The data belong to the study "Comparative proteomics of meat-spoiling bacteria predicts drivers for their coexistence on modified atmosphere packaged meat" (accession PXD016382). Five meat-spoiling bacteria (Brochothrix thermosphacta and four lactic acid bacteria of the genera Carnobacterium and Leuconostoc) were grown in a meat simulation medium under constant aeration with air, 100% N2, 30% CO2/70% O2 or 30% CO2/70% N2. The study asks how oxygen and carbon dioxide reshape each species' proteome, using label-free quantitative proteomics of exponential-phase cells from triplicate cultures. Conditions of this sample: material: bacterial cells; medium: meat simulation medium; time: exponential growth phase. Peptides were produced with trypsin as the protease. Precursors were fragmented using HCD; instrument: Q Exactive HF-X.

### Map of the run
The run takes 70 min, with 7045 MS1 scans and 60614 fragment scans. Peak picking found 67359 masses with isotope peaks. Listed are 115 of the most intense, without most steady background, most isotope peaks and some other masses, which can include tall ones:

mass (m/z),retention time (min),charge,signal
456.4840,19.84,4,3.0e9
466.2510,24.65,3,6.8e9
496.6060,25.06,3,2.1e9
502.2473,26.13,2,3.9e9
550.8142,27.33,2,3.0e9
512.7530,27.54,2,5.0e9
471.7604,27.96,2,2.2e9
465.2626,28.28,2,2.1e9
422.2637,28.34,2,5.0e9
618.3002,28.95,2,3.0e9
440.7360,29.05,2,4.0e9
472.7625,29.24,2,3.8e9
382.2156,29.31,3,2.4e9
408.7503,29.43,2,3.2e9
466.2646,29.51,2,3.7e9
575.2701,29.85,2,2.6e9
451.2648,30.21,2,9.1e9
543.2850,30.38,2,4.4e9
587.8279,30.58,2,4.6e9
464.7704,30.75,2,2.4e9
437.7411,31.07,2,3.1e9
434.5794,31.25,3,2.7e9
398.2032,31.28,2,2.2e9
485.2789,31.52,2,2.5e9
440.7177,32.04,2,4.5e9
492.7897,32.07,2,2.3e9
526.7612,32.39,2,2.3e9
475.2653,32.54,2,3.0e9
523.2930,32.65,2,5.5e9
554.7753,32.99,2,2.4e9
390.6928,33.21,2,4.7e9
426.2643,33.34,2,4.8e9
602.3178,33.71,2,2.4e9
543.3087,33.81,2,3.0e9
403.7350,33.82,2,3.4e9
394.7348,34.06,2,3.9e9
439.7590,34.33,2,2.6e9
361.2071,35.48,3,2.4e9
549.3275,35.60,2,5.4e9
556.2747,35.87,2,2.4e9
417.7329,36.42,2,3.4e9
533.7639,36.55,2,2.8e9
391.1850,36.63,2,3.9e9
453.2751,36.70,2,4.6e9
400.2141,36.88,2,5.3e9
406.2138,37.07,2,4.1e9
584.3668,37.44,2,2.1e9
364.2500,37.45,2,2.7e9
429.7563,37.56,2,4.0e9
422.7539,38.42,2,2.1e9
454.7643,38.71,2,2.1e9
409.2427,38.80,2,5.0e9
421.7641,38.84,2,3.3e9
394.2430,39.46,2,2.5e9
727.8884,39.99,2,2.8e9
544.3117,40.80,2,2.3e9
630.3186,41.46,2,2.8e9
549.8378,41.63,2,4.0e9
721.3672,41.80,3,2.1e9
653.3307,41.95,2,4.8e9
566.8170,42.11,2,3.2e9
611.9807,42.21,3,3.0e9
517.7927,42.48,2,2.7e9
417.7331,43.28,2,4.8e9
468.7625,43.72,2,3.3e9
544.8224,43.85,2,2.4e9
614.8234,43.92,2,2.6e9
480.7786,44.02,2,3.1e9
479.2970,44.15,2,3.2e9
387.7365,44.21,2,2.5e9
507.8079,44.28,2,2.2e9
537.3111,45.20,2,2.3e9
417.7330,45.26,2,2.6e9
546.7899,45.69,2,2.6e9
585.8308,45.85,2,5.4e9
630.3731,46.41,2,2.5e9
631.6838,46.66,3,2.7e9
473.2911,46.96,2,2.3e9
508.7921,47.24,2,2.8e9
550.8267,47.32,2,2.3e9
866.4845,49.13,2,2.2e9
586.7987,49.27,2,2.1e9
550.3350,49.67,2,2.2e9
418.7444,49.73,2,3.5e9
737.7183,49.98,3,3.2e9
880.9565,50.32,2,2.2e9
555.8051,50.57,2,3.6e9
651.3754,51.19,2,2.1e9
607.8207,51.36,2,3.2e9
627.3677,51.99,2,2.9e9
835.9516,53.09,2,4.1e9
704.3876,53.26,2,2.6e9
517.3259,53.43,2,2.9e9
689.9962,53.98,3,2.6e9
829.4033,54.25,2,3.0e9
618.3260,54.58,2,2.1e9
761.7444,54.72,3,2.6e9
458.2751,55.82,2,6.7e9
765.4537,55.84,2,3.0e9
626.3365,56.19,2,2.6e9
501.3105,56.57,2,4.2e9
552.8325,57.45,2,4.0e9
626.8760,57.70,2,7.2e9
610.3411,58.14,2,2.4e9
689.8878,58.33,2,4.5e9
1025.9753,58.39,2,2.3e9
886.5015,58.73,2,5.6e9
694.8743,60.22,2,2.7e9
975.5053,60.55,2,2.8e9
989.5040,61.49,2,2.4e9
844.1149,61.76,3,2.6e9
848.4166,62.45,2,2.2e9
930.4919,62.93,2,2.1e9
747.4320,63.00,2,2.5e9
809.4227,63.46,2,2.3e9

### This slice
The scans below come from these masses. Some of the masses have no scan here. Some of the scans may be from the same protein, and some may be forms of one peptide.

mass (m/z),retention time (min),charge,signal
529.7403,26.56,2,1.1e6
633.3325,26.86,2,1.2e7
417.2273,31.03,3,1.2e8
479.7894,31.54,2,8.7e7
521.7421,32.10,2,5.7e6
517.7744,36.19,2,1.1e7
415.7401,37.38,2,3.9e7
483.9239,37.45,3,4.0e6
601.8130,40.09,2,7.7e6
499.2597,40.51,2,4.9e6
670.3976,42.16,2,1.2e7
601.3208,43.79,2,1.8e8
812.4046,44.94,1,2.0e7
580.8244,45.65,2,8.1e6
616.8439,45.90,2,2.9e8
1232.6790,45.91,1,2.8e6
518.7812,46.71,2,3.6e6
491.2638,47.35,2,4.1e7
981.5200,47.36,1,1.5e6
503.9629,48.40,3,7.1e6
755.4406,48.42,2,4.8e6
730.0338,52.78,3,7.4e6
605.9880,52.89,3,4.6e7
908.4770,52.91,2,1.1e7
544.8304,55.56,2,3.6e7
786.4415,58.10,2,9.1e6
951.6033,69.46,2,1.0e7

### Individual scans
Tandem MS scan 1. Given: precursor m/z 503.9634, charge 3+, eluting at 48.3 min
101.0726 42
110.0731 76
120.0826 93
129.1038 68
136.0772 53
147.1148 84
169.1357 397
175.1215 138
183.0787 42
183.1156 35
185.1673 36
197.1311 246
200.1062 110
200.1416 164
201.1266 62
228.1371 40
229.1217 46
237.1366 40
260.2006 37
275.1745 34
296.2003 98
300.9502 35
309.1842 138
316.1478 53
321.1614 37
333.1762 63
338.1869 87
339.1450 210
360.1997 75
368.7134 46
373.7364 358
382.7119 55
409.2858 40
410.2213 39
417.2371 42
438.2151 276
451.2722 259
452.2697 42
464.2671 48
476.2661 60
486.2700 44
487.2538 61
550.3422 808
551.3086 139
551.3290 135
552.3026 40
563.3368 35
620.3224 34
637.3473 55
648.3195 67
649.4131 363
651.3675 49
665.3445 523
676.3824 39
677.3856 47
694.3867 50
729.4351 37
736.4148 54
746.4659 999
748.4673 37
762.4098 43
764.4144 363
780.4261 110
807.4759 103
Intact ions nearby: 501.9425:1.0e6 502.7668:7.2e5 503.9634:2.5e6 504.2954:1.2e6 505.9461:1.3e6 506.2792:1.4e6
Marked peaks:
- 175.1215: y1+ +R
- 338.1869: y2+ +Y
- 451.2722: y3+ +I
- 550.3422: y4+ +V
- 649.4131: y5+ +V
- 746.4659: y6+ +P
- 373.7364: y6++
- 339.1450: b3+ +NSH
- 438.2151: b4+ +V
- 665.3445: b6+ +IN
- 333.1762: b6++
- 764.4144: b7+ +V
- 382.7119: b7++
- 321.1614: y2-NH3+
- 729.4351: y6-NH3+
- 648.3195: b6-NH3+
- 410.2213: a4+
- 637.3473: a6+
- 736.4148: a7+
- 169.1357: int VP-CO
- 197.1311: int VP
- 200.1416: int IN-CO
- 228.1371: int IN
- 237.1366: int HV
- 296.2003: int VPV
- 409.2858: int PVVI
- 464.2671: int HVIN
- 110.0731: Imm-H
- 136.0772: Imm-Y
First choice: NSHVINVPVVIYR - very high, 99%
Source protein: Cytochrome B (KIJ07_03215, A0ABS7V287)

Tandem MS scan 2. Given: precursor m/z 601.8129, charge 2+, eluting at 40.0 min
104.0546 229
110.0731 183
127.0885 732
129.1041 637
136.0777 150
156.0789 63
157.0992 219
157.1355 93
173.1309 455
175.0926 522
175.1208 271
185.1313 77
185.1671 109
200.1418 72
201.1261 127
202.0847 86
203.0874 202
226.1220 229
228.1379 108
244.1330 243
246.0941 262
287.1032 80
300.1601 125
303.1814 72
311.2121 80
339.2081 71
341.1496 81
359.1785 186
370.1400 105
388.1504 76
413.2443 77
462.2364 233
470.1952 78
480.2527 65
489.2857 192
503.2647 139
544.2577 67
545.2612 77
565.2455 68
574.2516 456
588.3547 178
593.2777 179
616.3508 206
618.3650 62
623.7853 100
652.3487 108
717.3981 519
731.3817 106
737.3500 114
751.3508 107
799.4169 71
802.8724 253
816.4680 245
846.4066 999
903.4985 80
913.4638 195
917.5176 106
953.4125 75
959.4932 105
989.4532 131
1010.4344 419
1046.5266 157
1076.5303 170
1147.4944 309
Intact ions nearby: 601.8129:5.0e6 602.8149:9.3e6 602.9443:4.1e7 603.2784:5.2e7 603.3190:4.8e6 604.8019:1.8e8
Marked peaks:
- 175.1208: y1+ +R
- 303.1814: y3+ +GA
- 503.2647: y5+ +AE
- 616.3508: y6+ +I
- 731.3817: y7+ +D
- 846.4066: y8+ +N(deam)
- 959.4932: y9+ +I
- 480.2527: y9++
- 1046.5266: y10+ +S
- 157.0992: b2+ +GV
- 244.1330: b3+ +S
- 226.1220: b3-H2O+
- 339.2081: b4-H2O+
- 129.1041: a2+
- 300.1601: int DIA
First choice: GVSIN(deam)DIAEGAR - very high, 99%
Source protein: Low temperature requirement C protein (C122C_1870, A0A9Q3XTJ3)

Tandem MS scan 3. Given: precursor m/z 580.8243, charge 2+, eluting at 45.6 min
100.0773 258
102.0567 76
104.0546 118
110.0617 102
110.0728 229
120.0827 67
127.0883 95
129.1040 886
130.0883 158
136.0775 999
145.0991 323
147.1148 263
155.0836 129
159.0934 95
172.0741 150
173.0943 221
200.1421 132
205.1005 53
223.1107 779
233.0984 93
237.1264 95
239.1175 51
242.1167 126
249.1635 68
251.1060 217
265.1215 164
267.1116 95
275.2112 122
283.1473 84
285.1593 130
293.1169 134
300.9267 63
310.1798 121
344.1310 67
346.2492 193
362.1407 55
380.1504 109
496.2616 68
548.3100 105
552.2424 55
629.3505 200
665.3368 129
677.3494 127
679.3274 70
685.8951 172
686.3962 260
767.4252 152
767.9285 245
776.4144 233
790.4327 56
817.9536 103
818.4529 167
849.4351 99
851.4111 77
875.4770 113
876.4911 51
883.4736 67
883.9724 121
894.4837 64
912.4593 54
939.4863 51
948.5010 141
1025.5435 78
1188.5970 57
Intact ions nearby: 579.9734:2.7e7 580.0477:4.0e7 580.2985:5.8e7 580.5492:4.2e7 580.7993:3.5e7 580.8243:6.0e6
Marked peaks:
- 677.3494: y5+
- 776.4144: y6+ +V
- 875.4770: y7+ +V
- 172.0741: b2+ +GN
- 285.1593: b3+ +L
- 159.0934: Imm-W
First choice: GNLVVTWSQR picked at isotope +1 - moderate, 70%
Source protein: Cytochrome B (KIJ07_03215, A0ABS7V287), if the peptide is right

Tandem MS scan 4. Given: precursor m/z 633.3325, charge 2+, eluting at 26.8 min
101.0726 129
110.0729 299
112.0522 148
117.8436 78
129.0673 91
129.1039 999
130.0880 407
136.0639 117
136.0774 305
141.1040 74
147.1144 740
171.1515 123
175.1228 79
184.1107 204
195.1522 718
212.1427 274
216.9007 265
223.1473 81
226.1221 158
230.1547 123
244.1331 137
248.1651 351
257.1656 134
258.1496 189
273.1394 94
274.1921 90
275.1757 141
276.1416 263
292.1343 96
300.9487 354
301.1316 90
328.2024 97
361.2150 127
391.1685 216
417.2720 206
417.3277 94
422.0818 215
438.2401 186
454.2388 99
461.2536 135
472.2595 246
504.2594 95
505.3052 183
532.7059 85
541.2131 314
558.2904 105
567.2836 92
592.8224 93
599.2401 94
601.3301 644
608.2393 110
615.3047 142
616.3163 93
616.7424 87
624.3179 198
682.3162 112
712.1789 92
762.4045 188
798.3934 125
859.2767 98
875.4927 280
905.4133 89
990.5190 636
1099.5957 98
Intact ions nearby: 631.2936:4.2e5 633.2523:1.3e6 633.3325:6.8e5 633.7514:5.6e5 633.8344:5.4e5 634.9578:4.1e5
Marked peaks:
- 147.1144: y1+ +K
- 248.1651: y2+ +T
- 505.3052: y5+ +SGI
- 762.4045: y7+ +QE
- 875.4927: y8+ +L
- 990.5190: y9+ +D
- 276.1416: b2+ +M(ox)K
- 391.1685: b3+ +D
- 504.2594: b4+ +L
- 905.4133: b8+
- 129.1039: y1-H2O+
- 130.0880: y1-NH3+
- 230.1547: y2-H2O+
- 212.1427: b2-CH4SO+
- 601.3301: prec-CH4SO++
- 624.3179: prec-H2O++
- 258.1496: int SGI
- 101.0726: Imm-Q
First choice: M(ox)KDLQESGITK - very high, 99%
Source protein: Low temperature requirement C protein (C122C_1870, A0A9Q3XTJ3)

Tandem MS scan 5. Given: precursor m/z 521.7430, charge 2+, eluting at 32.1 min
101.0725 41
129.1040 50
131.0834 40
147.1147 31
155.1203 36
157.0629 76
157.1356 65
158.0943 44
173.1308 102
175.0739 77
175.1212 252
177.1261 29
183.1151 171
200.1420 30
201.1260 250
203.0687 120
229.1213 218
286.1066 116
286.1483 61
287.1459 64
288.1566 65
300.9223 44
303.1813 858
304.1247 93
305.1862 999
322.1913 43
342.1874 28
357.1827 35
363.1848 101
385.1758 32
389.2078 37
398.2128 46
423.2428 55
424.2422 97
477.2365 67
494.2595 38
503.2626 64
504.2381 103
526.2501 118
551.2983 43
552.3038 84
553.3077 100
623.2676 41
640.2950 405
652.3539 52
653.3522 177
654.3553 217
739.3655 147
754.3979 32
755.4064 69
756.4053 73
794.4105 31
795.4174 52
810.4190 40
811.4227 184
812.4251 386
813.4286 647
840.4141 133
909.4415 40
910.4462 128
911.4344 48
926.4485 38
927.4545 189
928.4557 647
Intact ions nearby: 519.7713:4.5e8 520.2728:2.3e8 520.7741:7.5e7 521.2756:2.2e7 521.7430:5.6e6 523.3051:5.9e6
Marked peaks:
- 175.1212: y1+ +R
- 363.1848: y3+ +GM
- 526.2501: y4+ +Y
- 640.2950: y5+ +N
- 739.3655: y6+ +V
- 840.4141: y7+ +T
- 203.0687: b2+ +SD
- 158.0943: y1-NH3+
- 623.2676: y5-NH3+
- 286.1066: b3-H2O+
- 385.1758: b4-H2O+
- 175.0739: a2+
First choice: SDTVNYGMR - very high, 99%
Source protein: Alpha/beta hydrolase (KIJ12_03545, A0A9Q3SY68)

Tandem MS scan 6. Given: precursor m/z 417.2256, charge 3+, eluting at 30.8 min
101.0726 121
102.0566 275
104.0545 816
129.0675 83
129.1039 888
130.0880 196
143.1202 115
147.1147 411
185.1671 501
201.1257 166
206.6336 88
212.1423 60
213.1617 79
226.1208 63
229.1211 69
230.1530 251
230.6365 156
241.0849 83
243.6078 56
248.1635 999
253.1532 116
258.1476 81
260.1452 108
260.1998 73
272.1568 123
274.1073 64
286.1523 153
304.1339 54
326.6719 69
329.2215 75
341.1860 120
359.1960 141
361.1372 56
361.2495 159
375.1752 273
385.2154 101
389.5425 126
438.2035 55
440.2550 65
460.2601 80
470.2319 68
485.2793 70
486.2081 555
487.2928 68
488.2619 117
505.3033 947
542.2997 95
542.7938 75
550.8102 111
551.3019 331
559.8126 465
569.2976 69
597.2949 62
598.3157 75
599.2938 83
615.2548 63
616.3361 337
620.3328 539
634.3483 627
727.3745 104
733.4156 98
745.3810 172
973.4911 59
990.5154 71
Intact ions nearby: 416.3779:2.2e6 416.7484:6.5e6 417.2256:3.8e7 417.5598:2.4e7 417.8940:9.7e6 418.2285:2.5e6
Against scan 4, the neutral mass is about 16.00 Da lighter. Shared peaks include scan 4's y1+, y2+, y5+ and y9+. Shifted by that mass: that scan's b2+ to 260.1452, b3+ to 375.1752, b4+ to 488.2619.
Marked peaks:
- 147.1147: y1+ +K
- 248.1635: y2+ +T
- 361.2495: y3+ +I
- 505.3033: y5+ +SG
- 253.1532: y5++
- 634.3483: y6+ +E
- 990.5154: y9+ +DLQ
- 559.8126: y10++ +K
- 260.1452: b2+ +MK
- 375.1752: b3+ +D
- 488.2619: b4+ +L
- 129.1039: y1-H2O+
- 130.0880: y1-NH3+
- 230.1530: y2-H2O+
- 201.1257: y4-NH3++
- 487.2928: y5-H2O+
- 616.3361: y6-H2O+
- 745.3810: y7-NH3+
- 973.4911: y9-NH3+
- 550.8102: y10-H2O++
- 551.3019: y10-NH3++
- 598.3157: b5-H2O+
- 599.2938: b5-NH3+
- 229.1211: int DL
- 258.1476: int SGI
- 274.1073: int ESG
- 359.1960: int SGIT
- 485.2793: int KDLQ
- 101.0726: Imm-Q
- 102.0566: Imm-E
- 104.0545: Imm-M
First choice: MKDLQESGITK - very high, 99%
Source protein: Low temperature requirement C protein (C122C_1870, A0A9Q3XTJ3)

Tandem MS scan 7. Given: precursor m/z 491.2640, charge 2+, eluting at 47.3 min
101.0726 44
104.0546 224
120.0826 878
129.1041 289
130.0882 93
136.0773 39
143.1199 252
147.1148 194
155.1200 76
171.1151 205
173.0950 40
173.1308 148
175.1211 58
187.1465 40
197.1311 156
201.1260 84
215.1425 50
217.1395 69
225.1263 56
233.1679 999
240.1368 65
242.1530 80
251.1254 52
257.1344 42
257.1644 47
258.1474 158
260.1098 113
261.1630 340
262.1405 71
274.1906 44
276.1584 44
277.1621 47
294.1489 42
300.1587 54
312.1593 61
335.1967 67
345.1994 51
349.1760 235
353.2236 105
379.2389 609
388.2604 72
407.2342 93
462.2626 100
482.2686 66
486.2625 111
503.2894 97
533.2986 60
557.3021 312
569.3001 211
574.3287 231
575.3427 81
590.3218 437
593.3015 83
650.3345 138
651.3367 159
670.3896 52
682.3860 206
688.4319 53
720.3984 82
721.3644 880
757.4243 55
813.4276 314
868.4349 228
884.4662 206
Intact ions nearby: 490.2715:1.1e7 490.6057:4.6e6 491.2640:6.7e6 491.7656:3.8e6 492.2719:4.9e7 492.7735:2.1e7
Marked peaks:
- 147.1148: y1+ +K
- 262.1405: y2+ +D
- 349.1760: y3+ +S
- 462.2626: y4+ +L
- 533.2986: y5+ +A
- 590.3218: y6+ +G
- 721.3644: y7+ +M
- 868.4349: y8+ +F
- 261.1630: b2+ +LF
- 129.1041: y1-H2O+
- 130.0882: y1-NH3+
- 258.1474: y5-H2O++
- 233.1679: a2+
- 173.1308: int LS-CO
- 201.1260: int LS
- 242.1530: int GAL
- 260.1098: int MGA
- 104.0546: Imm-M
- 120.0826: Imm-F
First choice: LFMGALSDK - very high, 99%
Source protein: MFS transporter (KIJ07_04690, A0ABS7V2V4)

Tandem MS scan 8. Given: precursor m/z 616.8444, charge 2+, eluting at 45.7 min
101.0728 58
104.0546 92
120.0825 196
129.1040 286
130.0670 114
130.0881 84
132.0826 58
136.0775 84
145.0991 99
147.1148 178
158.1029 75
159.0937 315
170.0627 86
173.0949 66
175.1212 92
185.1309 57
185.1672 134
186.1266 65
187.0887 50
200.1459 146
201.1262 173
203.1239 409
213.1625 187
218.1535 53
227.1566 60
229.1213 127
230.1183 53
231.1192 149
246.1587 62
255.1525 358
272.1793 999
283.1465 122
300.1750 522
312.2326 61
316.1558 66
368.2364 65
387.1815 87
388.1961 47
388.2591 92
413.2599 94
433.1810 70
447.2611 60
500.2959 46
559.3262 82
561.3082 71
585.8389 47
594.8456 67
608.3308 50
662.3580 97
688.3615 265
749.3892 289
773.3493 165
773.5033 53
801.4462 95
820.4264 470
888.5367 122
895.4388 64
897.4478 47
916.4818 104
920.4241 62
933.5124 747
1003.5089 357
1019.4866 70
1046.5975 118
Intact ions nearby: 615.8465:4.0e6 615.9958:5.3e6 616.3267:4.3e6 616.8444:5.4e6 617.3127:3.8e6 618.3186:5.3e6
Marked peaks:
- 147.1148: y1+ +K
- 447.2611: y4+ +SNV
- 561.3082: y5+ +N
- 662.3580: y6+ +T
- 749.3892: y7+ +S
- 820.4264: y8+ +A
- 933.5124: y9+ +L
- 1046.5975: y10+ +L
- 300.1750: b2+ +WL
- 413.2599: b3+ +L
- 129.1040: y1-H2O+
- 130.0881: y1-NH3+
- 916.4818: y9-NH3+
- 272.1793: a2+
- 608.3308: prec-NH3++
- 185.1309: int LA
- 159.0937: Imm-W
First choice: WLLASTNSNVK - very high, 99%
Source protein: MFS transporter (KIJ07_04690, A0ABS7V2V4)
Likely interfering peptide: VIVFPEGEDAR, charge 2, m/z 616.33; its peaks: y1+ 175.1212, b2+ 213.1625, y2+ 246.1587, b3+ 312.2326, y7+ 773.3493, y8+ 920.4241, y9+ 1019.4866

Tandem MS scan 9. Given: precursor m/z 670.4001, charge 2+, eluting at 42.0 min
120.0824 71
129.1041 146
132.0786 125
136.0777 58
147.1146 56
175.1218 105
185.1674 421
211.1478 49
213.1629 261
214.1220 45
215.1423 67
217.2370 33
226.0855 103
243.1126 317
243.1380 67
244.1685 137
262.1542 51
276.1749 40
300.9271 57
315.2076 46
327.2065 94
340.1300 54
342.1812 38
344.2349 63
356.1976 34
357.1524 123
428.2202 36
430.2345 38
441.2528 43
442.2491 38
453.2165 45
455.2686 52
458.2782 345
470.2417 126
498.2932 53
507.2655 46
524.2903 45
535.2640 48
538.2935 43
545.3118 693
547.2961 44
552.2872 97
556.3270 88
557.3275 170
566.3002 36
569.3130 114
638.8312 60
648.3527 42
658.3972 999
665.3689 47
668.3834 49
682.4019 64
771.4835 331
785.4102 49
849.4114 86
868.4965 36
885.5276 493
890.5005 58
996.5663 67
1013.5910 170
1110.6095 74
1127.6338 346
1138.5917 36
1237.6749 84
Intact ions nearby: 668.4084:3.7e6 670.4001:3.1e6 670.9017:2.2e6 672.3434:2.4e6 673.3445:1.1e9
Marked peaks:
- 175.1218: y1+ +R
- 262.1542: y2+ +S
- 458.2782: y4+ +PV
- 545.3118: y5+ +S
- 658.3972: y6+ +I
- 771.4835: y7+ +I
- 885.5276: y8+ +N
- 1013.5910: y9+ +Q
- 1127.6338: y10+ +N
- 213.1629: b2+ +IV
- 327.2065: b3+ +N
- 455.2686: b4+ +Q
- 569.3130: b5+ +N
- 682.4019: b6+ +I
- 441.2528: y4-NH3+
- 868.4965: y8-NH3+
- 996.5663: y9-NH3+
- 498.2932: y9-H2O++
- 1110.6095: y10-NH3+
- 552.2872: b5-NH3+
- 665.3689: b6-NH3+
- 185.1674: a2+
- 214.1220: int VN
- 243.1126: int NQ
- 342.1812: int VNQ
- 356.1976: int QNI
- 470.2417: int NQNI
First choice: IVNQNIISPVSR - very high, 99%
Source protein: Cytochrome B (KIJ07_03215, A0ABS7V287)

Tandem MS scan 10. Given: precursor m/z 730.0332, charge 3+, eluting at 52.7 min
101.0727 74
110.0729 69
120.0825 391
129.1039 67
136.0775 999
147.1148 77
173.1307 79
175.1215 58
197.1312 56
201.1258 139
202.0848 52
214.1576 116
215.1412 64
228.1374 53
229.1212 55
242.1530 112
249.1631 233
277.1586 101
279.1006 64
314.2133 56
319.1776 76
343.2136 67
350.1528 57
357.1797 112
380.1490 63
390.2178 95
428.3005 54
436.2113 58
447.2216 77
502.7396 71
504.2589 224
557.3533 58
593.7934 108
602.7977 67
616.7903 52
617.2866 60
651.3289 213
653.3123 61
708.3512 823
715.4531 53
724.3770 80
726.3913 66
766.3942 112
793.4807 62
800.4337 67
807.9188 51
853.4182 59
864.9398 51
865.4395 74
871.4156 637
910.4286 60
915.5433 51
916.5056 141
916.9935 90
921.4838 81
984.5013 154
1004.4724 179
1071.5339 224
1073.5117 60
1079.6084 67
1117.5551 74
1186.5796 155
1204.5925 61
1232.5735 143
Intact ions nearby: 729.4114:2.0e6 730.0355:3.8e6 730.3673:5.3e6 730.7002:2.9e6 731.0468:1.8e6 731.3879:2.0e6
Marked peaks:
- 175.1215: y1+ +R
- 319.1776: y3+ +SG
- 390.2178: y4+ +A
- 504.2589: y5+ +N
- 651.3289: y6+ +F
- 708.3512: y7+ +G
- 871.4156: y8+ +Y
- 436.2113: y8++
- 984.5013: y9+ +L
- 1071.5339: y10+ +S
- 277.1586: b2+ +YL
- 1004.4724: b8+
- 502.7396: b8++
- 1117.5551: b9+ +I
- 1204.5925: b10+ +S
- 602.7977: b10++
- 1186.5796: b10-H2O+
- 593.7934: b10-H2O++
- 249.1631: a2+
- 173.1307: int IS-CO
- 201.1258: int IS
- 202.0848: int NS
- 214.1576: int QI-CO
- 228.1374: int LN
- 242.1530: int QI
- 314.2133: int ISL
- 101.0727: Imm-Q
- 110.0729: Imm-H
- 120.0825: Imm-F
- 136.0775: Imm-Y
First choice: YLNFHNSQISLYGFNASGR - very high, 99%
Source protein: Cytochrome B (KIJ07_03215, A0ABS7V287)

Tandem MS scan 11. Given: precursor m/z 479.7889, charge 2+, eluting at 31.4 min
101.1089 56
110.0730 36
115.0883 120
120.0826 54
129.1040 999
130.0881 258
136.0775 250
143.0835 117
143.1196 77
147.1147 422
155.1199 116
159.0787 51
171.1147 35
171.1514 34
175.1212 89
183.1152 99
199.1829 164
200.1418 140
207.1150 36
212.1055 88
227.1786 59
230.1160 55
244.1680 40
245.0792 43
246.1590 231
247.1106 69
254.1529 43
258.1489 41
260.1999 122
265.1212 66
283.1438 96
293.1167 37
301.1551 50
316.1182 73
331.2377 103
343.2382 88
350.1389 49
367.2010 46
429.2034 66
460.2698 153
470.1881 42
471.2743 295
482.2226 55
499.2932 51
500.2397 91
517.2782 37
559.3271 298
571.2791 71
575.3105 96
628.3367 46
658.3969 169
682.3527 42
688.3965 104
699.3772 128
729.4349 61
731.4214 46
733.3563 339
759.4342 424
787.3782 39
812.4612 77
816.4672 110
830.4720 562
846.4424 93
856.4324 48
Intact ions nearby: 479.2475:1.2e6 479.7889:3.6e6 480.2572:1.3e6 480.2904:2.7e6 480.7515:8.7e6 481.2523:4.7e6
Marked peaks:
- 147.1147: y1+ +K
- 260.1999: y2+ +I
- 688.3965: y6+
- 759.4342: y7+ +A
- 830.4720: y8+ +A
- 200.1418: b2+ +KA
- 499.2932: b5+ +AVE
- 699.3772: b7+ +AE
- 812.4612: b8+ +I
- 129.1040: y1-H2O+
- 130.0881: y1-NH3+
- 183.1152: b2-NH3+
- 254.1529: b3-NH3+
- 682.3527: b7-NH3+
- 101.1089: a1+
- 471.2743: prec-NH3++
- 429.2034: int VEAE
First choice: KAAVEAEIK - high, 95%
Source protein: tRNA uridine 5-carboxymethylaminomethyl modification enzyme MnmG (mnmG, A0AAW8RDJ3, Carnobacterium divergens)

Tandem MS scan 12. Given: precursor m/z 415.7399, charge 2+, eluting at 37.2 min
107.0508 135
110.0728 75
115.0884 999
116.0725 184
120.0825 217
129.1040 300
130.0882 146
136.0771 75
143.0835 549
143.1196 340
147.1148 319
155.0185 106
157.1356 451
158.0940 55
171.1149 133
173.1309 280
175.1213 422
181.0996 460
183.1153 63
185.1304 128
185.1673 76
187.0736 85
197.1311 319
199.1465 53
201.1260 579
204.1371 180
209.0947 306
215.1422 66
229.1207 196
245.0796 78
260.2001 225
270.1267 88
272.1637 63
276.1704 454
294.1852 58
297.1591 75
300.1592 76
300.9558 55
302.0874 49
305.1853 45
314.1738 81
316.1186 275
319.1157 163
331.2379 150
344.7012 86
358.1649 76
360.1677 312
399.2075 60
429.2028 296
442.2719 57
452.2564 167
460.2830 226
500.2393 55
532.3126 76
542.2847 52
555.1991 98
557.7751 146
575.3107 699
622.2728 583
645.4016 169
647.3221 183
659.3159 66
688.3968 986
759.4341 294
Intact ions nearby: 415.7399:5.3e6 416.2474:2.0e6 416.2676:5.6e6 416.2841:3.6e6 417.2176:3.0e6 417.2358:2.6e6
Compared with scan 11, the neutral mass is about 128.10 Da lighter. Shared peaks include that scan's y1+, y2+, y6+ and y7+.
Marked peaks:
- 147.1148: y1+ +K
- 260.2001: y2+ +I
- 460.2830: y4+ +AE
- 688.3968: y6+ +VE
- 344.7012: y6++
- 759.4341: y7+ +A
- 143.0835: b2+ +AA
- 129.1040: y1-H2O+
- 130.0882: y1-NH3+
- 442.2719: y4-H2O+
- 115.0884: a2+
- 300.1592: int AVE
- 314.1738: int AEI
- 429.2028: int VEAE
First choice: AAVEAEIK - high, 90%
Source protein: tRNA uridine 5-carboxymethylaminomethyl modification enzyme MnmG (mnmG, A0AAW8RDJ3, Carnobacterium divergens)

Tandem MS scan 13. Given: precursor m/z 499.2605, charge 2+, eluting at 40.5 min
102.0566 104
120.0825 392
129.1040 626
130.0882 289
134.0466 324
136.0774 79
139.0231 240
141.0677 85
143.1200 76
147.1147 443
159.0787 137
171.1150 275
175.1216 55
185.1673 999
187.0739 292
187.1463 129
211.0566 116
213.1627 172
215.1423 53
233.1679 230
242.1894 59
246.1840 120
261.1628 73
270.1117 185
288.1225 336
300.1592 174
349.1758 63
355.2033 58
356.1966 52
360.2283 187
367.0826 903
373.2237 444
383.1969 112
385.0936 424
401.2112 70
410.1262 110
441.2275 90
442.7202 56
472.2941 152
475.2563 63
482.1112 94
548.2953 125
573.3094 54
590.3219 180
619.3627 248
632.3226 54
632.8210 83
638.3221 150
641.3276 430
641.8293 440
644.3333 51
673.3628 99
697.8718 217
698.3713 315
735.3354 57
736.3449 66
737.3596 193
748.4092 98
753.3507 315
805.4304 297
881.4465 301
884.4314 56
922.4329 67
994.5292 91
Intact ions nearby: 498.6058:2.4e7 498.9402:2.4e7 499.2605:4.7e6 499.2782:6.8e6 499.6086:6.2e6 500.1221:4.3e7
Relative to scan 7, the neutral mass is about 15.99 Da heavier. Shared peaks include that scan's b2+, y1+, y3+ and y6+. Shifted by that mass: that scan's y7+ to 737.3596, y8+ to 884.4314.
Marked peaks:
- 147.1147: y1+ +K
- 349.1758: y3+ +SD
- 590.3219: y6+ +GAL
- 737.3596: y7+ +M(ox)
- 884.4314: y8+ +F
- 442.7202: y8++
- 261.1628: b2+ +LF
- 129.1040: y1-H2O+
- 130.0882: y1-NH3+
- 673.3628: y7-CH4SO+
- 233.1679: a2+
- 120.0825: Imm-F
First choice: LFM(ox)GALSDK - very high, 99%
Source protein: MFS transporter (KIJ07_04690, A0ABS7V2V4)

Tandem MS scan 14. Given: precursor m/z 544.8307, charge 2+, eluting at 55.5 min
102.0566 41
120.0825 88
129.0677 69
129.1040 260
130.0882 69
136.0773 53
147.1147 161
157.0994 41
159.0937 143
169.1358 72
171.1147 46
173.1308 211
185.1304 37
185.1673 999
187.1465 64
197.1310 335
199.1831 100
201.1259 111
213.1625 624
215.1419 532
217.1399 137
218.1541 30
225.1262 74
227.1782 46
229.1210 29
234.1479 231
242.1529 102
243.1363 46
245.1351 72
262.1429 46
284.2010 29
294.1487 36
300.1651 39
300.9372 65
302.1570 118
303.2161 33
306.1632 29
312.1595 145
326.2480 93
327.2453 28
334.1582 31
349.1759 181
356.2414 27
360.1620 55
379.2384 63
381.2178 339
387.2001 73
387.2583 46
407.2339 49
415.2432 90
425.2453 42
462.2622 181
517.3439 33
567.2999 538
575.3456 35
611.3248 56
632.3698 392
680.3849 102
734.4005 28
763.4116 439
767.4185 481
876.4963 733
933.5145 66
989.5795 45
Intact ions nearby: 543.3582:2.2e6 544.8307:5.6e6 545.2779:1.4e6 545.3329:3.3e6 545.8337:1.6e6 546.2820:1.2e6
Marked peaks:
- 147.1147: y1+ +K
- 262.1429: y2+ +D
- 349.1759: y3+ +S
- 462.2622: y4+ +L
- 575.3456: y5+ +I
- 632.3698: y6+ +G
- 763.4116: y7+ +M
- 876.4963: y8+ +I
- 989.5795: y9+ +I
- 213.1625: b2+ +VI
- 326.2480: b3+ +I
- 129.1040: y1-H2O+
- 130.0882: y1-NH3+
- 185.1673: a2+
- 171.1147: int GI
- 173.1308: int LS-CO
- 199.1831: int II-CO
- 201.1259: int LS
- 217.1399: int IM-CO
- 227.1782: int II
- 245.1351: int IM
- 284.2010: int GIL
- 302.1570: int IMG
- 415.2432: int IIMG
First choice: VIIMGILSDK - very high, 99%
Source protein: MFS transporter (KIJ07_04690, A0ABS7V2V4)

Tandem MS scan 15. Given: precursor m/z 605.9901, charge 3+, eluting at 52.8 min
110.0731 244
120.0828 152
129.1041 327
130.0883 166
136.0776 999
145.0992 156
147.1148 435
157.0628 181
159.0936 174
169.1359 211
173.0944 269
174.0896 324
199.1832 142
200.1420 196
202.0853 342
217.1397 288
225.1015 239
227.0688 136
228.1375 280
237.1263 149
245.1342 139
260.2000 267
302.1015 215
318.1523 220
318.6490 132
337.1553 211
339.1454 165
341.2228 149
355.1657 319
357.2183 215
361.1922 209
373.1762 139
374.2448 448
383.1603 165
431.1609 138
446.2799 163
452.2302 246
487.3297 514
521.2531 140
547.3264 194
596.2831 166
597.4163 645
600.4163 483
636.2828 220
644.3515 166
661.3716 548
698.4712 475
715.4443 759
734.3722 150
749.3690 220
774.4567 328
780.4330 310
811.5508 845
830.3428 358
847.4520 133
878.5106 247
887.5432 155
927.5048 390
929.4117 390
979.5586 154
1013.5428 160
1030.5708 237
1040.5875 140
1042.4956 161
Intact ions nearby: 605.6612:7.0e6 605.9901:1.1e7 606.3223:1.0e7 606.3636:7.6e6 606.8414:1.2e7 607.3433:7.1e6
Marked peaks:
- 446.2799: y4+
- 547.3264: y5+ +T
- 661.3716: y6+ +N
- 774.4567: y7+ +L
- 887.5432: y8+ +L
- 830.3428: b7+
- 929.4117: b8+ +V
- 1042.4956: b9+ +L
- 341.2228: int LLN
- 110.0731: Imm-H
- 136.0776: Imm-Y
First choice: YHDAVDEVLLNTAISR - high, 90%
Source protein: Low temperature requirement C protein (C122C_1870, A0A9Q3XTJ3)

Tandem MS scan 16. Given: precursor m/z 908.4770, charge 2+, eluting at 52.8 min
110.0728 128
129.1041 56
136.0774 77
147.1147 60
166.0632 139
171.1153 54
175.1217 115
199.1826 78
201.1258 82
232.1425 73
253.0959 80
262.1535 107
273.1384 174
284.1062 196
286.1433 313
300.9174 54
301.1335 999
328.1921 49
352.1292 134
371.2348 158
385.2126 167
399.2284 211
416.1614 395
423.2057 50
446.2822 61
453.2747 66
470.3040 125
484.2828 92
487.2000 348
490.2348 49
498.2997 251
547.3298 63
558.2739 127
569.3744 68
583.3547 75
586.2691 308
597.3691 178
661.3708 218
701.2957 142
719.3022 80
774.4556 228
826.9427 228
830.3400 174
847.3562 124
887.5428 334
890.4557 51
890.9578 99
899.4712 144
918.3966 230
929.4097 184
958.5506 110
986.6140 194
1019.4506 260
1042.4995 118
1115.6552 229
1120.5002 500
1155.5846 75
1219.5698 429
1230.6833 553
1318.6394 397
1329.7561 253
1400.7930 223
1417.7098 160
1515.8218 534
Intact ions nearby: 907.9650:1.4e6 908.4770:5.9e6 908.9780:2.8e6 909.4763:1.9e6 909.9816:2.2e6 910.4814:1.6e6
The same neutral mass as scan 15, at another charge and at about the same time. Shared peaks include that scan's b7+, b8+, b9+, y4+, y5+, y6+, y7+ and y8+.
Marked peaks:
- 175.1217: y1+ +R
- 262.1535: y2+ +S
- 446.2822: y4+ +AI
- 547.3298: y5+ +T
- 661.3708: y6+ +N
- 774.4556: y7+ +L
- 887.5428: y8+ +L
- 986.6140: y9+ +V
- 1115.6552: y10+ +E
- 1230.6833: y11+ +D
- 1329.7561: y12+ +V
- 1400.7930: y13+ +A
- 1515.8218: y14+ +D
- 826.9427: y15++ +H
- 301.1335: b2+ +YH
- 416.1614: b3+ +D
- 487.2000: b4+ +A
- 586.2691: b5+ +V
- 701.2957: b6+ +D
- 830.3400: b7+ +E
- 929.4097: b8+ +V
- 1042.4995: b9+ +L
- 1155.5846: b10+ +L
- 273.1384: a2+
- 558.2739: a5+
- 899.4712: prec-H2O++
- 201.1258: int IS
- 253.0959: int HD
- 423.2057: int HDAV
- 110.0728: Imm-H
- 136.0774: Imm-Y
First choice: YHDAVDEVLLNTAISR - very high, 99%
Source protein: Low temperature requirement C protein (C122C_1870, A0A9Q3XTJ3)
Likely interfering peptide: GLDIVVVTTAQNDEEGR, charge 2, m/z 908.46; its peaks: b2+ 171.1153, y2+ 232.1425, b3+ 286.1433, b4+ 399.2284, y4+ 490.2348, b5+ 498.2997, b6+ 597.3691, y6+ 719.3022, y8+ 918.3966, y9+ 1019.4506, y10+ 1120.5002, y11+ 1219.5698, y12+ 1318.6394, y13+ 1417.7098

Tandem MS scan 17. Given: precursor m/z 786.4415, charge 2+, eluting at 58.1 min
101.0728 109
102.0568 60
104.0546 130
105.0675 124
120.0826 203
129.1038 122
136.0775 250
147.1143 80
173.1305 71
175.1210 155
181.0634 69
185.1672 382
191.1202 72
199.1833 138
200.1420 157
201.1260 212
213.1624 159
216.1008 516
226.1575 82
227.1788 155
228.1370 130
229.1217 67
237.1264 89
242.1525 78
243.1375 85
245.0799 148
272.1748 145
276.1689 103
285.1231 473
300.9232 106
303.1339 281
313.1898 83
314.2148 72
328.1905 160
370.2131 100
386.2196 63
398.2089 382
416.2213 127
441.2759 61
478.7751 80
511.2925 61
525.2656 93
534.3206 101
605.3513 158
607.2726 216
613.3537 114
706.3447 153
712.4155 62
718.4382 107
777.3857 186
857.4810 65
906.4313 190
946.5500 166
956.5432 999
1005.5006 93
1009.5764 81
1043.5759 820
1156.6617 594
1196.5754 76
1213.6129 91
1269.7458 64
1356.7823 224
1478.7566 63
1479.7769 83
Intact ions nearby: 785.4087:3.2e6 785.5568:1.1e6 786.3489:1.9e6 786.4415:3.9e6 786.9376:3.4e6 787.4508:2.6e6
Marked peaks:
- 175.1210: y1+ +R
- 272.1748: y2+ +P
- 386.2196: y3+ +N
- 613.3537: y5+ +NL
- 712.4155: y6+ +V
- 956.5432: y8+ +PF
- 478.7751: y8++
- 1043.5759: y9+ +S
- 1156.6617: y10+ +L
- 1269.7458: y11+ +I
- 1356.7823: y12+ +S
- 216.1008: b2+ +SQ
- 303.1339: b3+ +S
- 416.2213: b4+ +I
- 285.1231: b3-H2O+
- 398.2089: b4-H2O+
- 511.2925: b5-H2O+
- 173.1305: int SI-CO
- 199.1833: int IL-CO
- 200.1420: int NL-CO
- 201.1260: int SI
- 227.1788: int IL
- 228.1370: int NL
- 101.0728: Imm-Q
- 120.0826: Imm-F
First choice: SQSILSPFVNLNPR - very high, 99%
Source protein: Cytochrome B (KIJ07_03215, A0ABS7V287)

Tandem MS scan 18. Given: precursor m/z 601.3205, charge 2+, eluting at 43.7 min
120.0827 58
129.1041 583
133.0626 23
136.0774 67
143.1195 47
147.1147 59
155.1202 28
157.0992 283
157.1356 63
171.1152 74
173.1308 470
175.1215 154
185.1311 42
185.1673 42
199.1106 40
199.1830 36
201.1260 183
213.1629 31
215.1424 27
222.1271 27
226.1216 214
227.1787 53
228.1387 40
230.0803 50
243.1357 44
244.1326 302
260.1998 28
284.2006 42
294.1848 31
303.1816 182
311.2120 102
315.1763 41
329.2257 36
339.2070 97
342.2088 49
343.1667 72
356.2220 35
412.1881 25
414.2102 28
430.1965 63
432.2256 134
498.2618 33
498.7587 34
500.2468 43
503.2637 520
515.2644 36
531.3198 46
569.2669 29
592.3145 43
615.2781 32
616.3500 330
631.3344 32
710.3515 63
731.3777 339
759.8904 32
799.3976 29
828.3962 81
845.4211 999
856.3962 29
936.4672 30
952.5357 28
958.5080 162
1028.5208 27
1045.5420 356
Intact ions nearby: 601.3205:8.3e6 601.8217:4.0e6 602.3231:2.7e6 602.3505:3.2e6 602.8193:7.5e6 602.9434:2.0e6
Compared with scan 2, this peptide measures about 0.98 Da lighter. The peaks in common include that scan's b2+, b3+, y1+, y3+, y5+, y6+ and y7+. Moved by the same mass: that scan's y8+ to 845.4211, y9+ to 958.5080, y10+ to 1045.5420.
Marked peaks:
- 175.1215: y1+ +R
- 303.1816: y3+ +GA
- 432.2256: y4+ +E
- 503.2637: y5+ +A
- 616.3500: y6+ +I
- 731.3777: y7+ +D
- 845.4211: y8+ +N
- 958.5080: y9+ +I
- 1045.5420: y10+ +S
- 157.0992: b2+ +GV
- 244.1326: b3+ +S
- 828.3962: y8-NH3+
- 1028.5208: y10-NH3+
- 226.1216: b3-H2O+
- 339.2070: b4-H2O+
- 569.2669: b6-NH3+
- 129.1041: a2+
- 592.3145: prec-H2O++
- 157.1356: int IA-CO
- 173.1308: int SI-CO
- 185.1311: int IA
- 201.1260: int SI
- 228.1387: int IN
- 230.0803: int ND
- 343.1667: int IND
- 430.1965: int SIND
First choice: GVSINDIAEGAR - very high, 99%
Source protein: Low temperature requirement C protein (C122C_1870, A0A9Q3XTJ3)

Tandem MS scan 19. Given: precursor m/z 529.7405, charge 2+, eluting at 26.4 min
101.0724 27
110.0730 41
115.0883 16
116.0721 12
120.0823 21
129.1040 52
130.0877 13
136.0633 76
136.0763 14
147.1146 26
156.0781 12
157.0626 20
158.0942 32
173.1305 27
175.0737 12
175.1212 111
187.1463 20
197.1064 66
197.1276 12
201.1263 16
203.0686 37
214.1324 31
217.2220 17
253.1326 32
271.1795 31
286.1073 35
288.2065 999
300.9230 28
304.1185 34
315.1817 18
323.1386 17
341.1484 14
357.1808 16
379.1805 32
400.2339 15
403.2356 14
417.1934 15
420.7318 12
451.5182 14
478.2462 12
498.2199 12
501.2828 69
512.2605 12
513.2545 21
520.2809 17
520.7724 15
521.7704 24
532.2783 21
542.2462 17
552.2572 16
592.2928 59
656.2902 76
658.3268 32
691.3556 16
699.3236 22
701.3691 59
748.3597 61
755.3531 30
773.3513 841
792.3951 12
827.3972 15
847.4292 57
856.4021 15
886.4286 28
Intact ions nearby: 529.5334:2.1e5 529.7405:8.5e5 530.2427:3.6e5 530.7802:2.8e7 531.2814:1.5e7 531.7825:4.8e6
Relative to scan 5, the neutral mass is about 15.99 Da heavier. Recurring here: scan 5's b2+ and y1+. Moved by the same mass: that scan's y3+ to 379.1805, y4+ to 542.2462, y5+ to 656.2902, y6+ to 755.3531, y7+ to 856.4021.
Marked peaks:
- 175.1212: y1+ +R
- 379.1805: y3+ +GM(ox)
- 542.2462: y4+ +Y
- 656.2902: y5+ +N
- 755.3531: y6+ +V
- 856.4021: y7+ +T
- 203.0686: b2+ +SD
- 304.1185: b3+ +T
- 158.0942: y1-NH3+
- 315.1817: y3-CH4SO+
- 478.2462: y4-CH4SO+
- 592.2928: y5-CH4SO+
- 691.3556: y6-CH4SO+
- 286.1073: b3-H2O+
- 175.0737: a2+
- 136.0763: Imm-Y
First choice: SDTVNYGM(ox)R - high, 90%
Source protein: Alpha/beta hydrolase (KIJ12_03545, A0A9Q3SY68)

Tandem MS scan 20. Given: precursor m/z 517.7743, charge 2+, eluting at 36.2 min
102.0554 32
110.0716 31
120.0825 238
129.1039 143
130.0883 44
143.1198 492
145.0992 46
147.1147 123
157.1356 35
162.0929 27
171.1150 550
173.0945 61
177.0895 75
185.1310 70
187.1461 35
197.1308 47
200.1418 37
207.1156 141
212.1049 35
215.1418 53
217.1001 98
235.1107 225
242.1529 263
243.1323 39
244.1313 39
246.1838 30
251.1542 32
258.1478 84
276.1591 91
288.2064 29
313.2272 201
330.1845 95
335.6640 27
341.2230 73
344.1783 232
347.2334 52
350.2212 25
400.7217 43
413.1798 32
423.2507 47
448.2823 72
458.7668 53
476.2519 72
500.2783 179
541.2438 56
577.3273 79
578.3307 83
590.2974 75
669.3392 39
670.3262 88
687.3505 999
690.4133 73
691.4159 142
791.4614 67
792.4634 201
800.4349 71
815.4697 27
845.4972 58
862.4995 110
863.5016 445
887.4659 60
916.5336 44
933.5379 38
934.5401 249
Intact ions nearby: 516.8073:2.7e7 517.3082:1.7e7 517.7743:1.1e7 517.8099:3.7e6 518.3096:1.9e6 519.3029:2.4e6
Marked peaks:
- 147.1147: y1+ +K
- 476.2519: y4+ +SNQ
- 590.2974: y5+ +N
- 687.3505: y6+ +P
- 344.1783: y6++
- 800.4349: y7+ +I
- 400.7217: y7++
- 887.4659: y8+ +S
- 235.1107: b2+ +FS
- 129.1039: y1-H2O+
- 130.0883: y1-NH3+
- 258.1478: y2-NH3+
- 669.3392: y6-H2O+
- 670.3262: y6-NH3+
- 335.6640: y6-NH3++
- 217.1001: b2-H2O+
- 330.1845: b3-H2O+
- 207.1156: a2+
- 413.1798: int PNSN
- 541.2438: int PNSNQ
- 120.0825: Imm-F
First choice: FSIPNSNQK - very high, 99%
Source protein: Cytochrome B (KIJ07_03215, A0ABS7V287)
Likely interfering peptide: VAATLETTVK, charge 2, m/z 516.81; its peaks: b2+ 171.1150, b3+ 242.1529, y2+ 246.1838, y3+ 347.2334, y4+ 448.2823, y5+ 577.3273, y6+ 690.4133, y7+ 791.4614, y8+ 862.4995, y9+ 933.5379

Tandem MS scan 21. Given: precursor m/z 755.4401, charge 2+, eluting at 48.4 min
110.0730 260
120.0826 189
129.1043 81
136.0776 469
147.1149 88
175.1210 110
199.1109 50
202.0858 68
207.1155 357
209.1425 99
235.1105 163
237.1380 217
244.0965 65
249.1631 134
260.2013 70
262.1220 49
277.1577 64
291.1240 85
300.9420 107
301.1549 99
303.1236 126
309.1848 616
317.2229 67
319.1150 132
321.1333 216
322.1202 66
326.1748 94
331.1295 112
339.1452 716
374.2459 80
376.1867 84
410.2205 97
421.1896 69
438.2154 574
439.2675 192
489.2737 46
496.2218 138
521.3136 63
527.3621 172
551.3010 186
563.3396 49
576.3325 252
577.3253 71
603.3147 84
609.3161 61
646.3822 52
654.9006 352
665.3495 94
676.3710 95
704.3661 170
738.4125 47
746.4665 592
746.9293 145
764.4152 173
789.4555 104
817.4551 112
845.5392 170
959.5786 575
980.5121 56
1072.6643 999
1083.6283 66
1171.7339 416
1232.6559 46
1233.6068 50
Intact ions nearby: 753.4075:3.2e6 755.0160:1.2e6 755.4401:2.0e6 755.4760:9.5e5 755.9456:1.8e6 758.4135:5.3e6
The same neutral mass as scan 1, at another charge and at about the same time. Shared peaks include that scan's b3+, b4+, b6+, b7+, y1+ and y6+.
Marked peaks:
- 175.1210: y1+ +R
- 746.4665: y6+
- 845.5392: y7+ +V
- 959.5786: y8+ +N
- 1072.6643: y9+ +I
- 1171.7339: y10+ +V
- 654.9006: y11++ +H
- 202.0858: b2+ +NS
- 339.1452: b3+ +H
- 438.2154: b4+ +V
- 551.3010: b5+ +I
- 665.3495: b6+ +N
- 764.4152: b7+ +V
- 646.3822: y11-NH3++
- 321.1333: b3-H2O+
- 322.1202: b3-NH3+
- 421.1896: b4-NH3+
- 410.2205: a4+
- 746.9293: prec-NH3++
- 209.1425: int HV-CO
- 237.1380: int HV
- 249.1631: int IY-CO
- 277.1577: int IY
- 110.0730: Imm-H
- 136.0776: Imm-Y
First choice: NSHVINVPVVIYR - very high, 99%
Source protein: Cytochrome B (KIJ07_03215, A0ABS7V287)

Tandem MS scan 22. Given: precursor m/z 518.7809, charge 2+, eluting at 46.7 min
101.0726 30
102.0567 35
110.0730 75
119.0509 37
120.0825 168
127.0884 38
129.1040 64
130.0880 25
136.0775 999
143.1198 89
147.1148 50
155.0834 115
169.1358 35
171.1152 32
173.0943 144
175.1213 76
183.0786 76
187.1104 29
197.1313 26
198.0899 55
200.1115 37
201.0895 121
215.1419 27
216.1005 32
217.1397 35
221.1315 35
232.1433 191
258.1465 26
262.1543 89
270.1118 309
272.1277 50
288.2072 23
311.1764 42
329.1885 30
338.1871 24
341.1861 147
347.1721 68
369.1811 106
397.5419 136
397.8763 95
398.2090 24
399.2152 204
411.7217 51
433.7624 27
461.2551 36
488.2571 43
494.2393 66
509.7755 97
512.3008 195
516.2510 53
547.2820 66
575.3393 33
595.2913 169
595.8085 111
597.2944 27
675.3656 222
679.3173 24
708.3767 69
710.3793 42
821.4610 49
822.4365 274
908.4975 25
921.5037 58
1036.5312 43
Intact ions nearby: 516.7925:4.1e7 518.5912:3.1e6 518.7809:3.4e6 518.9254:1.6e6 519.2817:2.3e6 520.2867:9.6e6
Marked peaks:
- 175.1213: y1+ +R
- 232.1433: y2+ +G
- 347.1721: y3+ +N(deam)
- 494.2393: y4+ +F
- 595.2913: y5+ +T
- 708.3767: y6+ +I
- 821.4610: y7+ +L
- 908.4975: y8+ +S
- 216.1005: b2+ +QS
- 329.1885: b3+ +L
- 198.0899: b2-H2O+
- 311.1764: b3-H2O+
- 101.0726: a1+
- 509.7755: prec-H2O++
- 120.0825: Imm-F
First choice: QSLITFN(deam)GR - very high, 99%
Source protein: Cytochrome B (KIJ07_03215, A0ABS7V287)

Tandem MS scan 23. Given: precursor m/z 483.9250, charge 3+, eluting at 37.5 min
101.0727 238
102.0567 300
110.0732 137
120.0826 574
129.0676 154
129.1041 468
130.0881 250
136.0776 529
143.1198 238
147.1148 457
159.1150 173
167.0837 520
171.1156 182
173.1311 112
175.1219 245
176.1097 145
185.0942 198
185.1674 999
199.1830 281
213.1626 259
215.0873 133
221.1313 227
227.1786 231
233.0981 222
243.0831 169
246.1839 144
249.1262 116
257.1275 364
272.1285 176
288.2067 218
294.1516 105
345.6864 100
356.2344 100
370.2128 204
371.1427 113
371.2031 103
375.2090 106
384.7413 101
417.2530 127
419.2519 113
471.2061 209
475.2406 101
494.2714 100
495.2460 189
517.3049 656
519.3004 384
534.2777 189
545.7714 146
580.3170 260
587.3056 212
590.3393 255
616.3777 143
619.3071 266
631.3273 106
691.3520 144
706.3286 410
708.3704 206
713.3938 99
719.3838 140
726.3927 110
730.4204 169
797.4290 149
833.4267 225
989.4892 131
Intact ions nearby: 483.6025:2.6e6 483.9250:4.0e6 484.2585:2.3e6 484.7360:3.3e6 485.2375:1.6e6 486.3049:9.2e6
Marked peaks:
- 147.1148: y1+ +K
- 294.1516: y2+ +M(ox)
- 494.2714: y4+ +SI
- 631.3273: y5+ +H
- 989.4892: y8+ +TEQ
- 495.2460: y8++
- 545.7714: y9++ +T
- 619.3071: y10++ +F
- 213.1626: b2+ +LV
- 129.1041: y1-H2O+
- 130.0881: y1-NH3+
- 587.3056: y10-CH4SO++
- 185.1674: a2+
- 101.0727: Imm-Q
- 102.0567: Imm-E
- 110.0732: Imm-H
- 120.0826: Imm-F
First choice: LVFTTEQHSIM(ox)K - very high, 99%
Source protein: MFS transporter (KIJ07_04690, A0ABS7V2V4)

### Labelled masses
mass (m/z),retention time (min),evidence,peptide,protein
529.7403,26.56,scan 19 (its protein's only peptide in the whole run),SDTVNYGM(ox)R,Alpha/beta hydrolase (A0A9Q3SY68) (rests on one peptide)
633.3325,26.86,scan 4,M(ox)KDLQESGITK,Low temperature requirement C protein (A0A9Q3XTJ3)
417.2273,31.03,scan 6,MKDLQESGITK,Low temperature requirement C protein (A0A9Q3XTJ3)
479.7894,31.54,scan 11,KAAVEAEIK,mnmG
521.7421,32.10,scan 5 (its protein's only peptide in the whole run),SDTVNYGMR,Alpha/beta hydrolase (A0A9Q3SY68) (rests on one peptide)
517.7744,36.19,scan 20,FSIPNSNQK,Cytochrome B (A0ABS7V287)
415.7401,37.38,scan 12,AAVEAEIK,mnmG
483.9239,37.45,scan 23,LVFTTEQHSIM(ox)K,MFS transporter (A0ABS7V2V4)
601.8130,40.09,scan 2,GVSIN(deam)DIAEGAR,Low temperature requirement C protein (A0A9Q3XTJ3)
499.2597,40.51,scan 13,LFM(ox)GALSDK,MFS transporter (A0ABS7V2V4)
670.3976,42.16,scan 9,IVNQNIISPVSR,Cytochrome B (A0ABS7V287)
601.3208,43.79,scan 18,GVSINDIAEGAR,Low temperature requirement C protein (A0A9Q3XTJ3)
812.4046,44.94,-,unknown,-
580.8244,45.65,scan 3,GNLVVTWSQR picked at isotope +1 (uncertain),"Cytochrome B (A0ABS7V287), if the peptide is right"
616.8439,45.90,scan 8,WLLASTNSNVK,MFS transporter (A0ABS7V2V4)
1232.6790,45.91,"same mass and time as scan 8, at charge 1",WLLASTNSNVK,MFS transporter (A0ABS7V2V4)
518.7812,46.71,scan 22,QSLITFN(deam)GR,Cytochrome B (A0ABS7V287)
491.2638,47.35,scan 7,LFMGALSDK,MFS transporter (A0ABS7V2V4)
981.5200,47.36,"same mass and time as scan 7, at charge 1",LFMGALSDK,MFS transporter (A0ABS7V2V4)
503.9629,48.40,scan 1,NSHVINVPVVIYR,Cytochrome B (A0ABS7V287)
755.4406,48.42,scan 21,NSHVINVPVVIYR,Cytochrome B (A0ABS7V287)
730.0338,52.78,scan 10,YLNFHNSQISLYGFNASGR,Cytochrome B (A0ABS7V287)
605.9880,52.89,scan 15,YHDAVDEVLLNTAISR,Low temperature requirement C protein (A0A9Q3XTJ3)
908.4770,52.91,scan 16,YHDAVDEVLLNTAISR,Low temperature requirement C protein (A0A9Q3XTJ3)
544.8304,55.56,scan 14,VIIMGILSDK,MFS transporter (A0ABS7V2V4)
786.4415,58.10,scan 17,SQSILSPFVNLNPR,Cytochrome B (A0ABS7V287)
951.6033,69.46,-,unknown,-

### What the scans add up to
- Scans 1, 9, 10, 17, 20, 21 and 22: 6 peptides of Cytochrome B (KIJ07_03215, A0ABS7V287). These scans cover residues 62-80, 259-272, 414-422, 466-477 and 496-517 of its 575 residues. Scan 3 may belong here too.
- Scans 2, 4, 6, 15, 16 and 18: 3 peptides of Low temperature requirement C protein (C122C_1870, A0A9Q3XTJ3). These scans cover residues 1-11, 16-27 and 34-49 of its 161 residues.
- Scans 7, 8, 13, 14 and 23: 4 peptides of MFS transporter (KIJ07_04690, A0ABS7V2V4). These scans cover residues 4-14, 47-58, 83-91 and 308-317 of its 453 residues.
- Scans 11 and 12: 2 peptides of tRNA uridine 5-carboxymethylaminomethyl modification enzyme MnmG (mnmG, A0AAW8RDJ3, Carnobacterium divergens). These scans cover residues 473-481 of its 631 residues.